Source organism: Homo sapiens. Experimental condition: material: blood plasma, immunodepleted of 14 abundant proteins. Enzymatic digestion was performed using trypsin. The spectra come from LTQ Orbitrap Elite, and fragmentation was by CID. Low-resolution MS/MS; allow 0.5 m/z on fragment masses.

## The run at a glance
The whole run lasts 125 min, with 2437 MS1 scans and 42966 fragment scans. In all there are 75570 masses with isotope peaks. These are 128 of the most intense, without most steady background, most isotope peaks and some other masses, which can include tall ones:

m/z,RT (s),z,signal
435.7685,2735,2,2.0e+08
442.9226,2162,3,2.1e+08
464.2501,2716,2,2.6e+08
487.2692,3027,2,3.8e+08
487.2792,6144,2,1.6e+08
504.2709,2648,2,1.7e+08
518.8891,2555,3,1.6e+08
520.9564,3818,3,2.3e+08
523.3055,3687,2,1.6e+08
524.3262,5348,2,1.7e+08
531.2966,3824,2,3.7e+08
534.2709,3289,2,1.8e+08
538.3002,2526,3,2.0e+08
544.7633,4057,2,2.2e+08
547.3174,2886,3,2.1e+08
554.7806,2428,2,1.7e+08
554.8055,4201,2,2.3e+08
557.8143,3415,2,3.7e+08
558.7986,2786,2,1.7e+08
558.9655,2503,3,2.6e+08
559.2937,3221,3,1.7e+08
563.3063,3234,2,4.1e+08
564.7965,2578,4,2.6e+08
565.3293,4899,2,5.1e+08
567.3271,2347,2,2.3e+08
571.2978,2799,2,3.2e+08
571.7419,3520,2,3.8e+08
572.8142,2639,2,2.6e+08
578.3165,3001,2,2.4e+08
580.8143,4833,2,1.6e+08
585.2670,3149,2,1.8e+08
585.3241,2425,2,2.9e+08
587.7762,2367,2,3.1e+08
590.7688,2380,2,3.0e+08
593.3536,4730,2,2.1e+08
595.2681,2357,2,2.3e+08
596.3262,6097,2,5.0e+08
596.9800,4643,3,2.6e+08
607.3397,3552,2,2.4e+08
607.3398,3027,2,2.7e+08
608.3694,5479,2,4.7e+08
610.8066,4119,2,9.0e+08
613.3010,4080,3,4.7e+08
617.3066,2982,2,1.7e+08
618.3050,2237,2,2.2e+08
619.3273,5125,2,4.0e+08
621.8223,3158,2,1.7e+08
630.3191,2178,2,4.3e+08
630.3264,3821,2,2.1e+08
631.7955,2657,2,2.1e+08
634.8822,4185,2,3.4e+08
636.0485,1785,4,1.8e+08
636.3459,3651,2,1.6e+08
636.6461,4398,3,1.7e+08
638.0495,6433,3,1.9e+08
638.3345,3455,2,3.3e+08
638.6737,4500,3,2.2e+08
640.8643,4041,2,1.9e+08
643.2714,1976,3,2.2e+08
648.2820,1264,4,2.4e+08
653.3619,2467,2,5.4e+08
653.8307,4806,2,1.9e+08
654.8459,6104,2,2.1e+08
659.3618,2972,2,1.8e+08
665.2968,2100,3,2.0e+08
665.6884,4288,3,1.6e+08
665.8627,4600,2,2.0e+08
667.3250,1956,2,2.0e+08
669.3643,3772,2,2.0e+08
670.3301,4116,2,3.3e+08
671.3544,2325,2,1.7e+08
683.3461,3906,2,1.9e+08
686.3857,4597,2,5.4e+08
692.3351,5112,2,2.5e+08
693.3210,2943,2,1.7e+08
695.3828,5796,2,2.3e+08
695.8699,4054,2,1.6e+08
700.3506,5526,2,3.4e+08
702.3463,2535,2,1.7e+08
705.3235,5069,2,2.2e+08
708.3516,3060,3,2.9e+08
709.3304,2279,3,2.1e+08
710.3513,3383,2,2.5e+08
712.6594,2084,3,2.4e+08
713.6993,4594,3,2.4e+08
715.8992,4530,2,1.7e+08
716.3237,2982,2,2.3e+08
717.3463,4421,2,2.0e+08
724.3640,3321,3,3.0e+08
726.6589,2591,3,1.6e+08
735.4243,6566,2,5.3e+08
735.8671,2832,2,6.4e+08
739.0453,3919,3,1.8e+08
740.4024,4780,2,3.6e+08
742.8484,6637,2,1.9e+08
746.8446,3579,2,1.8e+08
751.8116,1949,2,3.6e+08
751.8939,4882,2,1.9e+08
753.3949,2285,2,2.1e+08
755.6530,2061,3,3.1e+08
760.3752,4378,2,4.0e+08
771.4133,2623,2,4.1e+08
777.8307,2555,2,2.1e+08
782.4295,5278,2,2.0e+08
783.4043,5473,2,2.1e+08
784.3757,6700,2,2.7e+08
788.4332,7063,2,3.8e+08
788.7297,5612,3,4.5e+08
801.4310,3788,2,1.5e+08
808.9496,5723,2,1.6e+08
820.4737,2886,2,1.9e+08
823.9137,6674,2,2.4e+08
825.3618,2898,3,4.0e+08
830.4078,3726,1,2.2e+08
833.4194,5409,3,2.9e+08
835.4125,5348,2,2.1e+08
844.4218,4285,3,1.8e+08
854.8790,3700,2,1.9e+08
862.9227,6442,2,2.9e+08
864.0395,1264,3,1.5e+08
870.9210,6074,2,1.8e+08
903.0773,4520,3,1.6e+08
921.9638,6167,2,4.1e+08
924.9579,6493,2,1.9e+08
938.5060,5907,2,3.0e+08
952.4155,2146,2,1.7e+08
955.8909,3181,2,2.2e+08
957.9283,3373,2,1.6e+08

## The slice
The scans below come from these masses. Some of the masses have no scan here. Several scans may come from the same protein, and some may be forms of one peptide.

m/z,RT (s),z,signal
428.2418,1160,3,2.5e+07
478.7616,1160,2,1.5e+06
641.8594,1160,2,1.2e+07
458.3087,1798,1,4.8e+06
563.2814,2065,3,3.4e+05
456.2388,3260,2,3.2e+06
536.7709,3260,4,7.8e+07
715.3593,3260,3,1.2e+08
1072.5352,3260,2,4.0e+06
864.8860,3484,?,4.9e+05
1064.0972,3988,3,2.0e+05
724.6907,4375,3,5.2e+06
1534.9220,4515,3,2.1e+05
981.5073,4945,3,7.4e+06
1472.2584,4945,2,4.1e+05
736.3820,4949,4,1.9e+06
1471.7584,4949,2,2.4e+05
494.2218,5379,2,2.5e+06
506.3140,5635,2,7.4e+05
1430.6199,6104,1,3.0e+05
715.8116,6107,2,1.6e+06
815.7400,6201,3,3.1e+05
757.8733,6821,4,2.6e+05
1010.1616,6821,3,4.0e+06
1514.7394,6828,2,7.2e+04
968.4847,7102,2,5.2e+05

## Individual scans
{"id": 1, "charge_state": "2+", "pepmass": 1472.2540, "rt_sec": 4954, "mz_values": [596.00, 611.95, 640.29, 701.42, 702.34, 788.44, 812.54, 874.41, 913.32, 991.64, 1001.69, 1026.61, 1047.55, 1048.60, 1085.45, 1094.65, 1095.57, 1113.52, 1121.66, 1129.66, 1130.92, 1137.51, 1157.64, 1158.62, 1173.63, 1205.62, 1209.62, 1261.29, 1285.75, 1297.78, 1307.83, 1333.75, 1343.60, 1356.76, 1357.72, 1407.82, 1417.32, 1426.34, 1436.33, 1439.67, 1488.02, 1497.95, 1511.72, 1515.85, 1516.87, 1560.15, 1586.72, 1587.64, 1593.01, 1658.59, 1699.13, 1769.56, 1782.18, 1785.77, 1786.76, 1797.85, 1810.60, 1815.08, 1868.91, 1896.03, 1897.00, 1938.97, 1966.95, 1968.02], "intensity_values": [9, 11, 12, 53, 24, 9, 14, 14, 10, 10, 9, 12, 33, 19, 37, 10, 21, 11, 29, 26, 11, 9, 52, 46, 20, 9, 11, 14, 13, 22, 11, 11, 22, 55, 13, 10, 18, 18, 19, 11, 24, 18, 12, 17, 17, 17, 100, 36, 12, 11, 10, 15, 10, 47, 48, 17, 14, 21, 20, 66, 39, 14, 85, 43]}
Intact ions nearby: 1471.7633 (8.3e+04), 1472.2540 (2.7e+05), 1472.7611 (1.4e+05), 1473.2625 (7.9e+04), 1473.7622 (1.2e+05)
Best candidate: SVLRPSQFGGQPC[+57.0215]TAPLVAFQPC[+57.0215]IPSK selected as M+1 (75%) or SVLRPSQFGGQ[+0.9840]PC[+57.0215]TAPLVAFQPC[+57.0215]IPSK (5%) or SVLRPSQ[+0.9840]FGGQPC[+57.0215]TAPLVAFQPC[+57.0215]IPSK (5%) or other (15%)
Protein: Complement component C6 (C6, P13671)
Annotation, assuming the first: 640.29 = b(6) | 701.42 = y(6) | 702.34 = y(6) isotope | 1047.55 = y(9) | 1048.60 = y(9) isotope | 1121.66 = b(21)^2+ | 1129.66 = a(11) | 1157.64 = b(11) | 1158.62 = b(11) isotope | 1356.76 = y(12) | 1357.72 = y(12) isotope | 1515.85 = b(14) | 1516.87 = b(14) isotope | 1586.72 = b(15) | 1587.64 = b(15) isotope | 1785.77 = y(16) | 1786.76 = y(16) isotope | 1896.03 = b(18) | 1897.00 = b(18) isotope | 1966.95 = b(19) | 1968.02 = b(19) isotope

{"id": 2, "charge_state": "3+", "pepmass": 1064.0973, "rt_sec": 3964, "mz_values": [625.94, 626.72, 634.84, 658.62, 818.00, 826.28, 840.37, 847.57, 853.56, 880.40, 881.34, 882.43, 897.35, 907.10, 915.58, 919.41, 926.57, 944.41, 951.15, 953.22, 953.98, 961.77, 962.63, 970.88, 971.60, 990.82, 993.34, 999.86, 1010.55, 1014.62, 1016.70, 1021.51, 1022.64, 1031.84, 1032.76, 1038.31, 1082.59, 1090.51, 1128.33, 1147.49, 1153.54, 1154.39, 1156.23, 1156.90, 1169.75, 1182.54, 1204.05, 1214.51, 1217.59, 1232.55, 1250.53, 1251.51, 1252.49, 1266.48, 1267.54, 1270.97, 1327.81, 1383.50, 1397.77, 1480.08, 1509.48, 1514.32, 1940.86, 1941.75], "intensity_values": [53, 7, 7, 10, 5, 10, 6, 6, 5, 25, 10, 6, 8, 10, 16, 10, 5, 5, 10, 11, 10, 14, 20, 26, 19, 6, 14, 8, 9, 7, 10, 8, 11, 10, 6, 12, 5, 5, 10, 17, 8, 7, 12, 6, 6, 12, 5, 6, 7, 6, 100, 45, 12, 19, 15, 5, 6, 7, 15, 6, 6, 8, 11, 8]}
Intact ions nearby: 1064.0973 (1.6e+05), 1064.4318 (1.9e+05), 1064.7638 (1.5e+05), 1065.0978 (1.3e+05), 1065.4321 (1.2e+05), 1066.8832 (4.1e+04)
Best candidate: RQEEDC[+57.0215]TFSIMENN[+0.9840]GQPC[+57.0215]INDDEEMK (75%) or RQEEDC[+57.0215]TFSIMEN[+0.9840]NGQPC[+57.0215]INDDEEMK (10%) or other (15%)
The doubt is over which residue is modified.
Protein: Complement component C6 (C6, P13671)
Annotation, assuming the first: 625.94 = y(10)^2+ | 880.40 = y(7) | 881.34 = y(7) isotope | 897.35 = y(15)^2+ | 907.10 = b(15)^2+ | 919.41 = b(7) | 970.88 = b(16)^2+ | 993.34 = y(8) | 1010.55 = b(17)-H2O^2+ or y(17)-H2O^2+ | 1090.51 = b(18)-H2O^2+ | 1153.54 = y(9) or b(9) | 1156.23 = b(19)^2+ | 1204.05 = b(20)-H2O^2+ | 1232.55 = y(10)-H2O | 1250.53 = y(10) | 1251.51 = y(10) isotope | 1266.48 = b(10) | 1267.54 = b(10) isotope | 1383.50 = b(23)-H2O^2+ | 1397.77 = b(11) | 1940.86 = b(16) | 1941.75 = b(16) isotope

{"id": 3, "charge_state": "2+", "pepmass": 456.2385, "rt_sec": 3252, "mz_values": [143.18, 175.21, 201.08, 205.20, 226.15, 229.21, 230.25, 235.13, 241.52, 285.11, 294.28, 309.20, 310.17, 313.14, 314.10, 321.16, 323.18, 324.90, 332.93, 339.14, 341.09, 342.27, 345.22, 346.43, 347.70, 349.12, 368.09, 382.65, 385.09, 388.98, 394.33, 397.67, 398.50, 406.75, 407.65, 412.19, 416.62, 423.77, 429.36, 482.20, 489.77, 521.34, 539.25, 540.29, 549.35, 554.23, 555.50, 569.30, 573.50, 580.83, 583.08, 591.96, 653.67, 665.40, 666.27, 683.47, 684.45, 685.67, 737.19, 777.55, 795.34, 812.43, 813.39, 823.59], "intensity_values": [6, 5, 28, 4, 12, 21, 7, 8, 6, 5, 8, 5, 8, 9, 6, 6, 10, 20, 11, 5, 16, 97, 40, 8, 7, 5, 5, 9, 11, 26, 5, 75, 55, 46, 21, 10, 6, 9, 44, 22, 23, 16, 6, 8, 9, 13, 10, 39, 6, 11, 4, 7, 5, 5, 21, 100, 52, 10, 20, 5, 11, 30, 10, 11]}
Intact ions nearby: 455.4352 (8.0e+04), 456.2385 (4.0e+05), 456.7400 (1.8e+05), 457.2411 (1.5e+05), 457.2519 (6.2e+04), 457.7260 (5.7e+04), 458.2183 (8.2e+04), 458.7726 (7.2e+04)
Best candidate: VENSHGLR (99%)
Protein: Complement C4-B (C4B, P0C0L5) (or a close relative)
Annotation: 175.21 = y(1) | 201.08 = a(2) | 229.21 = b(2) | 285.11 = y(5)^2+ | 342.27 = y(6)^2+ | 345.22 = y(3) | 406.75 = y(7)^2+ | 412.19 = b(4)-H2O | 482.20 = y(4) | 539.25 = a(5) | 549.35 = b(5)-H2O | 569.30 = y(5) | 665.40 = y(6)-H2O | 666.27 = y(6)-NH3 | 683.47 = y(6) | 684.45 = y(6) isotope | 737.19 = b(7) | 795.34 = y(7)-NH3 | 812.43 = y(7) | 813.39 = y(7) isotope

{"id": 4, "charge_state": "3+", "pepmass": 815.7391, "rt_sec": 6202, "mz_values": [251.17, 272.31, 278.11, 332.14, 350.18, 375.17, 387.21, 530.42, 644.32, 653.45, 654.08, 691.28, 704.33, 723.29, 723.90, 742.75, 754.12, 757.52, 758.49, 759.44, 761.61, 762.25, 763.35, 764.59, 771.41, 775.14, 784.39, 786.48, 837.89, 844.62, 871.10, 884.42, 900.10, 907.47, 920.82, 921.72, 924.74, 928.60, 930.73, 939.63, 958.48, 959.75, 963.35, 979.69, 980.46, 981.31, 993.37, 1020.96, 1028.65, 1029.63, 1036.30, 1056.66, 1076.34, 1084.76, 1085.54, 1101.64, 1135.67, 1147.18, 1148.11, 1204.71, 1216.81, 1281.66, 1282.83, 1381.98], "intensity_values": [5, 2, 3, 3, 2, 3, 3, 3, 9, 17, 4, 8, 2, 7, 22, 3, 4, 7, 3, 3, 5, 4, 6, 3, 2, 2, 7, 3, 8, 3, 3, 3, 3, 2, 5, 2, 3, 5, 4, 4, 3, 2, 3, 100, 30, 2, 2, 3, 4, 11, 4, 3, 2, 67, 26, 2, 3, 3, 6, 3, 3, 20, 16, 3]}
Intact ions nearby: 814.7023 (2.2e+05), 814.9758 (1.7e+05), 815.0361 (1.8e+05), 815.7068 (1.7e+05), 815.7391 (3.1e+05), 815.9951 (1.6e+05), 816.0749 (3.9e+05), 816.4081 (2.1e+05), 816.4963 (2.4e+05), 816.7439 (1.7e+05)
Best candidate: YNPIPSVQLMGN[+0.9840]GFHFLAGEPR (65%) or YNPIPSVQ[+0.9840]LMGNGFHFLAGEPR (10%) or other (25%)
The doubt is over which residue is modified.
Protein: Complement component C6 (C6, P13671), if the peptide is right
Annotation, assuming the first: 272.31 = y(2) | 278.11 = b(2) | 375.17 = b(3) | 644.32 = a(6) | 653.45 = y(18)^3+ | 691.28 = y(19)^3+ | 837.89 = y(15)^2+ | 979.69 = y(18)^2+ | 1036.30 = y(19)^2+ | 1084.76 = y(20)^2+

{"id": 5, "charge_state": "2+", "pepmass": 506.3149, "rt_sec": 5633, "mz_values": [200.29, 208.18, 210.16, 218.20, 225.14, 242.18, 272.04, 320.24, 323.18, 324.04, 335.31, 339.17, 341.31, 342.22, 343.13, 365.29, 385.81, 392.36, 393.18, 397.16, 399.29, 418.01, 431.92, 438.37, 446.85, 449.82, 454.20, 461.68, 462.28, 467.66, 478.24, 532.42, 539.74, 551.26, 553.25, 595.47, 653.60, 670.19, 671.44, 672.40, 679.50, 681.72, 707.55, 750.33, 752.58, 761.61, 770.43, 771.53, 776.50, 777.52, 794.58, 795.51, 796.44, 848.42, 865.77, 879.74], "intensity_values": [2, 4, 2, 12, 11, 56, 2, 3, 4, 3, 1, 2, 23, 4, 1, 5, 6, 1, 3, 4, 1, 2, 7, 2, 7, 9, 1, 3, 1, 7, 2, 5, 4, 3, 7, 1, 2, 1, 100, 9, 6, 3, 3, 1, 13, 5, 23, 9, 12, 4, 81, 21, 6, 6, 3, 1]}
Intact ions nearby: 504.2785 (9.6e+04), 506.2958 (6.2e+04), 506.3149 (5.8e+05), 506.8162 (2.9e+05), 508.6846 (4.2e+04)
Best candidate: LQVPLKDAK (99%)
Protein: Complement C4-B (C4B, P0C0L5) (or a close relative)
Annotation: 218.20 = y(2) | 225.14 = b(2)-NH3 | 242.18 = b(2) | 323.18 = b(3)-H2O | 341.31 = b(3) | 385.81 = y(7)^2+ | 449.82 = y(8)^2+ | 551.26 = b(5) | 671.44 = y(6) | 672.40 = y(6) isotope | 679.50 = b(6) | 752.58 = y(7)-H2O | 770.43 = y(7) | 771.53 = y(7) isotope | 776.50 = b(7)-H2O | 794.58 = b(7) | 795.51 = b(7) isotope

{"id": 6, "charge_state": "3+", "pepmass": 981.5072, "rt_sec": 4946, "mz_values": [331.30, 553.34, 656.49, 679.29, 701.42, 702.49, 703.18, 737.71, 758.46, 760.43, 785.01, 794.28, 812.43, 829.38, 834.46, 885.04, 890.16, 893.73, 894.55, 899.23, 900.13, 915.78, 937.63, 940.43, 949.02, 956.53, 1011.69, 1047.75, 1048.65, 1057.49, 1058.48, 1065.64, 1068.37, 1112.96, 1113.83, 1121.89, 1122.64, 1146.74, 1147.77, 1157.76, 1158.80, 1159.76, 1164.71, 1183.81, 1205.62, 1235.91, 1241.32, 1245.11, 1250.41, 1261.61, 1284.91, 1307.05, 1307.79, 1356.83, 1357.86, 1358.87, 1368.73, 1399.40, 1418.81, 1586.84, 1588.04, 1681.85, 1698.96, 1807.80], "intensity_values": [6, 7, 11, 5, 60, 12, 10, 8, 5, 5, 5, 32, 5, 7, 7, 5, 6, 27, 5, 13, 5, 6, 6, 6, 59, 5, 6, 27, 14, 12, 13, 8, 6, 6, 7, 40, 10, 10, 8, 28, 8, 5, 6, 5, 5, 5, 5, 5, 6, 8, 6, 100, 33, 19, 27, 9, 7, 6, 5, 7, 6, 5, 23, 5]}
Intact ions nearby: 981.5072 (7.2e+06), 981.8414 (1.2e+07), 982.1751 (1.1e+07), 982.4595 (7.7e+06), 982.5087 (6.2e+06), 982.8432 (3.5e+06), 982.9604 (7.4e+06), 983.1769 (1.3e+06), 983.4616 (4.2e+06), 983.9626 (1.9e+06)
Best candidate: SVLRPSQFGGQPC[+57.0215]TAPLVAFQPC[+57.0215]IPSK (90%)
Protein: Complement component C6 (C6, P13671)
Annotation: 331.30 = y(3) | 553.34 = b(5) | 701.42 = y(6) | 702.49 = y(6) isotope | 758.46 = b(14)^2+ | 785.01 = b(15)-H2O^2+ | 794.28 = b(15)^2+ | 812.43 = y(7)-NH3 | 890.16 = b(17)-H2O^2+ | 893.73 = y(16)^2+ | 899.23 = b(17)^2+ | 915.78 = b(8) | 1011.69 = b(10)-H2O | 1047.75 = y(9) | 1048.65 = y(9) isotope | 1057.49 = b(20)^2+ | 1121.89 = b(21)^2+ | 1146.74 = y(10) | 1147.77 = y(10) isotope | 1157.76 = b(11) | 1158.80 = b(11) isotope | 1241.32 = b(23)-H2O^2+ | 1250.41 = b(23)^2+ | 1307.05 = b(24)^2+ | 1356.83 = y(12) | 1586.84 = b(15) | 1588.04 = b(15) isotope

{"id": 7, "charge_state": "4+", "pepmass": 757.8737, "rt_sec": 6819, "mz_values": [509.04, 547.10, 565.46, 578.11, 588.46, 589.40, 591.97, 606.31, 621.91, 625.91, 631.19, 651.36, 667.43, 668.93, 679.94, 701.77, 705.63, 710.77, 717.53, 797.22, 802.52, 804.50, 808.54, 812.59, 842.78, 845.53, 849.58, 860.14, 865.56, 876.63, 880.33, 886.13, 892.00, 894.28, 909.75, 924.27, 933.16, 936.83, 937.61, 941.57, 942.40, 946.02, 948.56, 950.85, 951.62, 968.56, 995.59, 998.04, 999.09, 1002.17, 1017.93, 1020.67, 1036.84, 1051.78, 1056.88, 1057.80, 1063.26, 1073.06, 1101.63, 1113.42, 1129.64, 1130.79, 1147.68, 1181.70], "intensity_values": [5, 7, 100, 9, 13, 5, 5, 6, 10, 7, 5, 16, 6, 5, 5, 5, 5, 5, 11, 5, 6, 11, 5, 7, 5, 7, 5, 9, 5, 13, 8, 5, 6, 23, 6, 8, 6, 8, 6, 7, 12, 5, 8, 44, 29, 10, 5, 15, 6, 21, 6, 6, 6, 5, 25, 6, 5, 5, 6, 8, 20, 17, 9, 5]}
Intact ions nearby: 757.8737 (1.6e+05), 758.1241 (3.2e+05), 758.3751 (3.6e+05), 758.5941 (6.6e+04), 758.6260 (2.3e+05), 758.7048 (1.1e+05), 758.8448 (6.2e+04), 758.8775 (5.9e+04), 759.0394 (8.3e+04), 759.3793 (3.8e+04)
Best candidate: KEVYMPSSIFQDDFVIPDISEPGTWK (90%)
Protein: Complement C4-B (C4B, P0C0L5) (or a close relative)
Annotation: 565.46 = y(10)^2+ | 588.46 = y(5) | 589.40 = y(5) isotope | 621.91 = y(11)^2+ | 651.36 = b(5) | 717.53 = y(6) | 802.52 = y(14)^2+ | 804.50 = y(7) | 860.14 = y(15)^2+ | 894.28 = b(15)^2+ | 950.85 = b(16)^2+ | 1056.88 = b(18)^2+ | 1129.64 = y(10) | 1130.79 = y(10) isotope | 1147.68 = b(20)-H2O^2+

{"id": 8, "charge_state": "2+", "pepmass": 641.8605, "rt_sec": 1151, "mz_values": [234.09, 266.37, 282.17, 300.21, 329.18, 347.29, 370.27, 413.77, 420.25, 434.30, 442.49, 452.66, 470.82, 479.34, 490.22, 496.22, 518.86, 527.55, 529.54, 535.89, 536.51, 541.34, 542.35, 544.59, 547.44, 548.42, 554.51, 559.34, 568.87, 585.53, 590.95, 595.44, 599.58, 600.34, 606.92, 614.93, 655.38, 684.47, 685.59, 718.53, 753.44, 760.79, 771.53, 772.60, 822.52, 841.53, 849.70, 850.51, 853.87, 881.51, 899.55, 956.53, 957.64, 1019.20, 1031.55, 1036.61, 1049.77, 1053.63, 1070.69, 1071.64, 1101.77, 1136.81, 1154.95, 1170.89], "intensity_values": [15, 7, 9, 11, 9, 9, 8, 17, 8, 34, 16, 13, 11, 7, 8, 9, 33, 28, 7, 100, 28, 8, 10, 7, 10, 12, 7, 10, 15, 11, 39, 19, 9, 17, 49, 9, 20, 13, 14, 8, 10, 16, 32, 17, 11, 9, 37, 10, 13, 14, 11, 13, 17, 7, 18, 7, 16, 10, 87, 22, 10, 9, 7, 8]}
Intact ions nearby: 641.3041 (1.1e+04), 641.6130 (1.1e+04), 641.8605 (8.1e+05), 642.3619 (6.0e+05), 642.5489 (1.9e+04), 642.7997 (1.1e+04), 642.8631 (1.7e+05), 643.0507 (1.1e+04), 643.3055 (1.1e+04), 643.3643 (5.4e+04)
Best candidate: LVNGQSHISLSK (99%)
Protein: Complement C4-B (C4B, P0C0L5) (or a close relative)
Annotation: 234.09 = y(2) | 347.29 = y(3) | 434.30 = y(4) | 529.54 = y(5)-H2O | 535.89 = y(10)^2+ | 547.44 = y(5) | 585.53 = y(11)^2+ | 599.58 = b(6) | 684.47 = y(6) | 718.53 = b(7)-H2O | 753.44 = y(7)-H2O | 771.53 = y(7) | 772.60 = y(7) isotope | 849.70 = b(8) | 850.51 = b(8) isotope | 881.51 = y(8)-H2O | 899.55 = y(8) | 956.53 = y(9) | 1031.55 = b(10)-H2O | 1049.77 = b(10) | 1053.63 = y(10)-NH3 | 1070.69 = y(10) | 1071.64 = y(10) isotope | 1136.81 = b(11)

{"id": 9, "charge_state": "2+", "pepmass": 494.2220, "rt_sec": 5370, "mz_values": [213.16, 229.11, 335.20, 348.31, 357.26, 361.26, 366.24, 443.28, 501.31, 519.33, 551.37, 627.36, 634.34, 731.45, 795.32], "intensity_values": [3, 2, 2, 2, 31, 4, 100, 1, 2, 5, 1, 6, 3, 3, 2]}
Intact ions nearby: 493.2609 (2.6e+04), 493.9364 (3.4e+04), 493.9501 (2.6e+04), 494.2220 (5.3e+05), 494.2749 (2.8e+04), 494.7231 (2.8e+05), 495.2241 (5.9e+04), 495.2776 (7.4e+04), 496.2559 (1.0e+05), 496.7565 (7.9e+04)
Best candidate: C[+39.9949]LPDGTWR (75%) or other (25%)
Protein: Complement component C6 (C6, P13671), if the peptide is right
Annotation: 229.11 = a(2) | 357.26 = y(6)-H2O^2+ | 361.26 = y(2) | 366.24 = y(6)^2+ | 501.31 = y(4)-H2O | 519.33 = y(4) | 627.36 = b(6) | 634.34 = y(5) | 731.45 = y(6) | 795.32 = b(7)-H2O

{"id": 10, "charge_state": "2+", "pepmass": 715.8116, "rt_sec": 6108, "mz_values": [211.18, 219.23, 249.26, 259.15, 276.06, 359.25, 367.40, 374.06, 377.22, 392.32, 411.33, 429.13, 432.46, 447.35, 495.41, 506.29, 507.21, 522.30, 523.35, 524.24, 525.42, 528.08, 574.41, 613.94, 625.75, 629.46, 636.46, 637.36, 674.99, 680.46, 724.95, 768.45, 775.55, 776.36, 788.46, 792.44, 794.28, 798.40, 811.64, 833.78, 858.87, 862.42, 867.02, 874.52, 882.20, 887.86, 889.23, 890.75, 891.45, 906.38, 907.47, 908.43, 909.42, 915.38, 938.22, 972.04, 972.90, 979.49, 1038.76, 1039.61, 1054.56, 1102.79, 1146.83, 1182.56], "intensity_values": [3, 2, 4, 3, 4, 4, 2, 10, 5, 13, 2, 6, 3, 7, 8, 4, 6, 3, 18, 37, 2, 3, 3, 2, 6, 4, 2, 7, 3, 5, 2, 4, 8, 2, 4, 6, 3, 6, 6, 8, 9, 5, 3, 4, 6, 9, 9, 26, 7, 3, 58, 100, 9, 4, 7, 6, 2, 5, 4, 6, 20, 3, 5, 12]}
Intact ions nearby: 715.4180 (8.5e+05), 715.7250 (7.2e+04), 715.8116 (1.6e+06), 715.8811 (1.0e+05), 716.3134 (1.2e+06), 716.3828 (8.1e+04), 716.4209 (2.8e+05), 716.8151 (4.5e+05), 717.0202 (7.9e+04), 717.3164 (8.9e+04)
Best candidate: EVYMPSSIFQDD (99%)
Protein: Complement C4-B (C4B, P0C0L5) (or a close relative)
Annotation: 211.18 = b(2)-H2O | 249.26 = y(2) | 359.25 = y(3)-H2O | 377.22 = y(3) | 392.32 = b(3) | 507.21 = y(4)-NH3 | 523.35 = b(4) | 524.24 = y(4) | 525.42 = y(4) isotope | 637.36 = y(5) | 891.45 = y(8)-NH3 | 907.47 = b(8) | 908.43 = y(8) | 909.42 = y(8) isotope | 1039.61 = y(9) | 1054.56 = b(9) | 1182.56 = b(10)

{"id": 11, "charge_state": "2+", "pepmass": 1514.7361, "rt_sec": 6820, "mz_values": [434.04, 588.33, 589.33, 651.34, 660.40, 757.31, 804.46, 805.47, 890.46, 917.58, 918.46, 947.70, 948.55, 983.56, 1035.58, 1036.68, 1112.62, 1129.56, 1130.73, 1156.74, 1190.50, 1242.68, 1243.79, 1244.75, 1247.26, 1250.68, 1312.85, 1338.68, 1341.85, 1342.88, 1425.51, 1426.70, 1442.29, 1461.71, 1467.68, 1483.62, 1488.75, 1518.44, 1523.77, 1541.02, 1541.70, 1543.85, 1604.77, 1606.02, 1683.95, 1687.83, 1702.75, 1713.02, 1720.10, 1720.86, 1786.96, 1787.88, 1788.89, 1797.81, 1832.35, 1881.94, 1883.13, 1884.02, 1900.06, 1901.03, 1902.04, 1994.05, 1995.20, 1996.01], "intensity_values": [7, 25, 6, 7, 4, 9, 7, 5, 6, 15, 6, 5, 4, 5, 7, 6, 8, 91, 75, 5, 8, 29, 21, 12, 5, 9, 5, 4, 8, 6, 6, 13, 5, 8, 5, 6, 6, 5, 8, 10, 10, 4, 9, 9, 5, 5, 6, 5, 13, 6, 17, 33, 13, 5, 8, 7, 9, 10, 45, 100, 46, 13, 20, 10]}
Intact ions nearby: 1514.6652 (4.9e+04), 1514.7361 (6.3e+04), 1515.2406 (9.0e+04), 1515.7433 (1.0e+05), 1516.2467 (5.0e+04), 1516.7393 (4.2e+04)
The same neutral mass as scan 7, at another charge and at about the same time. Shared peaks include that scan's b(5), y(5), y(7) and y(10).
Best candidate: KEVYMPSSIFQDDFVIPDISEPGTWK (90%)
Protein: Complement C4-B (C4B, P0C0L5) (or a close relative)
Annotation: 588.33 = y(5) | 589.33 = y(5) isotope | 651.34 = b(5) | 804.46 = y(7) | 917.58 = y(8) | 918.46 = y(8) isotope | 1035.58 = b(9) | 1112.62 = y(10)-NH3 | 1129.56 = y(10) | 1130.73 = y(10) isotope | 1156.74 = b(20)^2+ | 1242.68 = y(11) | 1243.79 = y(11) isotope | 1341.85 = y(12) | 1342.88 = y(12) isotope | 1488.75 = y(13) | 1523.77 = b(13)-NH3 | 1687.83 = b(14) | 1786.96 = b(15) | 1881.94 = b(16)-H2O | 1900.06 = b(16) | 1994.05 = y(17)

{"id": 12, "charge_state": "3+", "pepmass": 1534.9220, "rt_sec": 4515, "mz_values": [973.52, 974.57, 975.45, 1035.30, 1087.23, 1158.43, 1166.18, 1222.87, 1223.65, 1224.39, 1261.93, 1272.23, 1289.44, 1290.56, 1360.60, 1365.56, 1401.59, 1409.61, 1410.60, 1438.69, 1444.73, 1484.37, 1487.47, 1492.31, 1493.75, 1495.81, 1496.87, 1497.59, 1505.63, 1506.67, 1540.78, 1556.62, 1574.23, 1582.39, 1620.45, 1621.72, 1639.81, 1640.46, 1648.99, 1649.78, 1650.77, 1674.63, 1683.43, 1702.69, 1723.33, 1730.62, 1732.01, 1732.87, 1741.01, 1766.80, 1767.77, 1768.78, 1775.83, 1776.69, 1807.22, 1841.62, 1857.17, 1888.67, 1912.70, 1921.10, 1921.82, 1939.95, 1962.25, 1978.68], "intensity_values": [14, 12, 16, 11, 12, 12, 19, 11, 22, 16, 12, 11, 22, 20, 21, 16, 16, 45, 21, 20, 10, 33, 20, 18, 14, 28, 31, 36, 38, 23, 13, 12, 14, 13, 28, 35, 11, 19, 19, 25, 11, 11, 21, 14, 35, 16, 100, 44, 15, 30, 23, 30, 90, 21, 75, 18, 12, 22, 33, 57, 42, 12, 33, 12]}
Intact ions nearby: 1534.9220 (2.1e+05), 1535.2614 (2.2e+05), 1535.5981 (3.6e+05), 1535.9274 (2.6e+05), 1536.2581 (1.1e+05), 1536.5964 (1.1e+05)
Best candidate: QSGSEC[+57.0215]IC[+57.0215]MSPEEDC[+57.0215]SHHSEDLC[+57.0215]VFDTDSN[+0.9840]DYFTSPAC[+57.0215]K (75%) or other (25%)
Protein: Complement component C6 (C6, P13671), if the peptide is right
Annotation: 973.52 = y(8) | 1495.81 = b(13) | 1496.87 = y(25)^2+ | 1621.72 = y(14) | 1732.01 = y(29)^2+ | 1768.78 = y(15) | 1775.83 = y(30)^2+ | 1841.62 = y(31)^2+ | 1921.10 = y(32)^2+

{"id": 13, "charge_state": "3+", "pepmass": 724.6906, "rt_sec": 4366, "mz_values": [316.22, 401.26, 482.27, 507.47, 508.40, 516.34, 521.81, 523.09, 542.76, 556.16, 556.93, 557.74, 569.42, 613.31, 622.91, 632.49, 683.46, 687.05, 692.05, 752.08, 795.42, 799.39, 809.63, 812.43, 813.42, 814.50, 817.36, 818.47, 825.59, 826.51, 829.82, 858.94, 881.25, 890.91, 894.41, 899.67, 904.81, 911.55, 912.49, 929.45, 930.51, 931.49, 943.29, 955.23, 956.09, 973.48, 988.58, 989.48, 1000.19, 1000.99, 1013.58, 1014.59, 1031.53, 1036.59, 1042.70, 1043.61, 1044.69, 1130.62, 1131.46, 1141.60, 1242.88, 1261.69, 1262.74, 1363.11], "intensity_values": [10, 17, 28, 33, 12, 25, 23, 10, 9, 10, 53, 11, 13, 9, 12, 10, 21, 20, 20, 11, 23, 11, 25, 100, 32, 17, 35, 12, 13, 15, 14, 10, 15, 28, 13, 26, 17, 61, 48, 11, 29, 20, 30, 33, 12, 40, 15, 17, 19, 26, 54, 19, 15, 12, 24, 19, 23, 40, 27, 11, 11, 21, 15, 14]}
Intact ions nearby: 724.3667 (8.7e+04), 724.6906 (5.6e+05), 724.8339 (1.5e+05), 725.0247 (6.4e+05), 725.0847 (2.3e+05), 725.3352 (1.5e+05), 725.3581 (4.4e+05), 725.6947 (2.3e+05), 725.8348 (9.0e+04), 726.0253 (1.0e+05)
Best candidate: no confident match

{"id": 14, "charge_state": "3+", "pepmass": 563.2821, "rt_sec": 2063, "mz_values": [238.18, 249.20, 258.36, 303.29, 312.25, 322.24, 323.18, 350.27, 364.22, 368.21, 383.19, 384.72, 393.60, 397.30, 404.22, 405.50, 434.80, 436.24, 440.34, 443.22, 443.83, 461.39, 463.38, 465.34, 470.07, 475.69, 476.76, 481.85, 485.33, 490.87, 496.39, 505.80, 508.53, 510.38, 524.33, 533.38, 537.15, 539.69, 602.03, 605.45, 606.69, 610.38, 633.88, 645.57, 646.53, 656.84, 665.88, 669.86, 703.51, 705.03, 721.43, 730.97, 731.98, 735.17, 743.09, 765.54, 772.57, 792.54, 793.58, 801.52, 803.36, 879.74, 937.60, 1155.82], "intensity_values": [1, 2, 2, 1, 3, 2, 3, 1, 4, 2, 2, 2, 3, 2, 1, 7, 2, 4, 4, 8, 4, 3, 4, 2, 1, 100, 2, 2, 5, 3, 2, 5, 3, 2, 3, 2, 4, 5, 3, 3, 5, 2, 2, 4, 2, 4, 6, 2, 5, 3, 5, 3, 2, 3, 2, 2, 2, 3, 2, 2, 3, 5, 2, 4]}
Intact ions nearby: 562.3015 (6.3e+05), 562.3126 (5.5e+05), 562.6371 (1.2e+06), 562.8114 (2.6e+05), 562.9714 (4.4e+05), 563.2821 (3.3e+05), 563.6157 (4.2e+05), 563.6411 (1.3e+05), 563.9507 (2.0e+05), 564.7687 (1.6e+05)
Best candidate: [+27.9949]-LSEKHEGSFIQGAEK (80%) or LS[+27.9949]EKHEGSFIQGAEK (5%) or other (15%)
The doubt is over which residue is modified.
Protein: Complement component C6 (C6, P13671)
Annotation, assuming the first: 602.03 = y(11)^2+ | 665.88 = y(12)^2+ | 792.54 = y(7)

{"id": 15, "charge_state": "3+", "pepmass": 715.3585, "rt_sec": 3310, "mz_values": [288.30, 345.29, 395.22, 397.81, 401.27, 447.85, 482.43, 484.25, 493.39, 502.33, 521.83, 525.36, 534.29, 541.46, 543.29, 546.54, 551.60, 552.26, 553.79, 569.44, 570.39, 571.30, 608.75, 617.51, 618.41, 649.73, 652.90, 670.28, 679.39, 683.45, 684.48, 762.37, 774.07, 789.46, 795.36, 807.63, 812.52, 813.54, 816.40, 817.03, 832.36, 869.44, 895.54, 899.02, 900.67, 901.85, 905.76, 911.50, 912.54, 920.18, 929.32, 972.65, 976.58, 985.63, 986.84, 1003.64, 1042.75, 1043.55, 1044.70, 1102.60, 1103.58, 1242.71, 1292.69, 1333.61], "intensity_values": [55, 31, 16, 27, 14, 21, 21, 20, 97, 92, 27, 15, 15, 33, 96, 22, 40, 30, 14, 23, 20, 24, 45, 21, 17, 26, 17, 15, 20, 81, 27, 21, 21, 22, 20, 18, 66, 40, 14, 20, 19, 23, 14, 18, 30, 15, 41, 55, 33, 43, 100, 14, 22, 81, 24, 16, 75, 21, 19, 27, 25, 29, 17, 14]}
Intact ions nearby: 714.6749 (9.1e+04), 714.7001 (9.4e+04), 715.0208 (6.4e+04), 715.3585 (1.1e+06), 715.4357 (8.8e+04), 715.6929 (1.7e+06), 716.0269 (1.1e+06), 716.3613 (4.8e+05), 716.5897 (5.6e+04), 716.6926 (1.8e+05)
Compared with scan 3, this peptide measures about 1232.59 Da heavier. The two peak together, so the shorter may have broken off the longer in the ion source. Shared peaks include scan 3's y(3), y(4), y(5), y(6) and y(7).
Best candidate: MRPSTDTITVMVENSHGLR (99%)
Protein: Complement C4-B (C4B, P0C0L5) (or a close relative)
Annotation: 288.30 = y(2) | 345.29 = y(3) | 395.22 = b(7)^2+ | 482.43 = y(4) | 493.39 = b(9)-H2O^2+ | 502.33 = b(9)^2+ | 521.83 = y(9)^2+ | 569.44 = y(5) | 571.30 = y(10)^2+ | 617.51 = b(11)^2+ | 683.45 = y(6) | 684.48 = y(6) isotope | 789.46 = b(7) | 812.52 = y(7) | 813.54 = y(7) isotope | 900.67 = b(16)^2+ | 911.50 = y(8) | 912.54 = y(8) isotope | 920.18 = b(17)-H2O^2+ or y(17)-H2O^2+ | 929.32 = y(17)^2+ or b(17)^2+ | 976.58 = b(18)-H2O^2+ | 985.63 = b(18)^2+ | 1003.64 = b(9) | 1042.75 = y(9) | 1043.55 = y(9) isotope | 1102.60 = b(10) | 1242.71 = y(11)

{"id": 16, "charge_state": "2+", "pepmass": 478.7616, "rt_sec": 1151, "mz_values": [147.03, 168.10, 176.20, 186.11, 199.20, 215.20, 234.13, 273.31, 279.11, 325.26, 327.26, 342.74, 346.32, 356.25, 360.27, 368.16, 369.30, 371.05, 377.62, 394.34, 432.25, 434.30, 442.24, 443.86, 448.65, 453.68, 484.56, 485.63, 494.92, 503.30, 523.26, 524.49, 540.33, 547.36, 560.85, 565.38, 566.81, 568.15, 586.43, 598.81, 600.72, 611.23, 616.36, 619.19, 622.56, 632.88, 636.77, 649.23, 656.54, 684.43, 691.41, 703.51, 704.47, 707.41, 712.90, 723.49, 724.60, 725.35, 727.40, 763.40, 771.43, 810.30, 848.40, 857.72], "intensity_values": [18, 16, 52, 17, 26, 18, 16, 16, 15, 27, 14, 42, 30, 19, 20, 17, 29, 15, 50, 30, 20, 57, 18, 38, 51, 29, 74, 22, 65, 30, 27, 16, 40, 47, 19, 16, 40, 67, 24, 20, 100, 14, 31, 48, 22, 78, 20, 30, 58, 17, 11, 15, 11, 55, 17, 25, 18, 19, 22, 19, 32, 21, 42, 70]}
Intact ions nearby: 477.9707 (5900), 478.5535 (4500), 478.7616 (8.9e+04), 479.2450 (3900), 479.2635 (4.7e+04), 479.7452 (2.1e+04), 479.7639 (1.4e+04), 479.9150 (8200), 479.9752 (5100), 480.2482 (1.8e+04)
Compared with scan 8, the neutral mass is about 326.20 Da lighter. The two peak together, so the shorter may have broken off the longer in the ion source. Recurring here: that scan's y(2), y(4), y(5), y(6) and y(7). Moved by the same mass: scan 8's b(6) to 273.31 (b(3) here), b(8) to 523.26 (b(5) here), b(10) to 723.49 (b(7) here), b(11) to 810.30 (b(8) here).
Best candidate: GQSHISLSK (99%)
Protein: Complement C4-B (C4B, P0C0L5) (or a close relative)
Annotation: 147.03 = y(1) | 168.10 = b(2)-H2O | 186.11 = b(2) | 234.13 = y(2) | 273.31 = b(3) | 342.74 = y(6)^2+ | 434.30 = y(4) | 523.26 = b(5) | 547.36 = y(5) | 684.43 = y(6) | 723.49 = b(7) | 771.43 = y(7) | 810.30 = b(8)

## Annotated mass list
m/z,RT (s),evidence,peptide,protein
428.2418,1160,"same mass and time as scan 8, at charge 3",LVNGQSHISLSK,C4B (or a close relative)
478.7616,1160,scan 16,GQSHISLSK,C4B (or a close relative)
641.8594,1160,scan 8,LVNGQSHISLSK,C4B (or a close relative)
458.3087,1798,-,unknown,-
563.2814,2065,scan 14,[+27.9949]-LSEKHEGSFIQGAEK (site uncertain),C6
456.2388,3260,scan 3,VENSHGLR,C4B (or a close relative)
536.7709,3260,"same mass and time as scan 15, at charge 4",MRPSTDTITVMVENSHGLR,C4B (or a close relative)
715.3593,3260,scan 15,MRPSTDTITVMVENSHGLR,C4B (or a close relative)
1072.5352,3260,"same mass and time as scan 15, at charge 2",MRPSTDTITVMVENSHGLR,C4B (or a close relative)
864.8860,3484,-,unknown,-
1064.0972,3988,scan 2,RQEEDC[+57.0215]TFSIMENN[+0.9840]GQPC[+57.0215]INDDEEMK (site uncertain),C6
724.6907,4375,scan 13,unknown,-
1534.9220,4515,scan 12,QSGSEC[+57.0215]IC[+57.0215]MSPEEDC[+57.0215]SHHSEDLC[+57.0215]VFDTDSN[+0.9840]DYFTSPAC[+57.0215]K (uncertain),"C6, if the peptide is right"
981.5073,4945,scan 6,SVLRPSQFGGQPC[+57.0215]TAPLVAFQPC[+57.0215]IPSK,C6
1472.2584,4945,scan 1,SVLRPSQFGGQPC[+57.0215]TAPLVAFQPC[+57.0215]IPSK selected as M+1 (modification uncertain),C6
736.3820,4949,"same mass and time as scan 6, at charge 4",SVLRPSQFGGQPC[+57.0215]TAPLVAFQPC[+57.0215]IPSK,C6
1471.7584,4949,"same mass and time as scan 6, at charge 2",SVLRPSQFGGQPC[+57.0215]TAPLVAFQPC[+57.0215]IPSK,C6
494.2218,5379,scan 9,C[+39.9949]LPDGTWR (uncertain),"C6, if the peptide is right"
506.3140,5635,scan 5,LQVPLKDAK,C4B (or a close relative)
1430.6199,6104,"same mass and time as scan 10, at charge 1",EVYMPSSIFQDD,C4B (or a close relative)
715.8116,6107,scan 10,EVYMPSSIFQDD,C4B (or a close relative)
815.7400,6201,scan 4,YNPIPSVQLMGN[+0.9840]GFHFLAGEPR (uncertain),"C6, if the peptide is right"
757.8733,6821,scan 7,KEVYMPSSIFQDDFVIPDISEPGTWK,C4B (or a close relative)
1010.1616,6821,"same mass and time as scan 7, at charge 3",KEVYMPSSIFQDDFVIPDISEPGTWK,C4B (or a close relative)
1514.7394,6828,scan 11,KEVYMPSSIFQDDFVIPDISEPGTWK,C4B (or a close relative)
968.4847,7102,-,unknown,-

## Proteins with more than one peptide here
- Scans 1, 2, 6 and 14: 3 peptides of Complement component C6 (C6, P13671). These scans cover residues 105-131, 425-439 and 606-631 of its 934 residues. Scans 4, 9 and 12 may belong here too.
- Scans 3, 5, 7, 8, 10, 11, 15 and 16: 7 peptides of Complement C4-B (C4B, P0C0L5). These scans cover residues 87-95, 167-185, 189-214 and 305-316 of its 1744 residues. Each could also come from a close relative.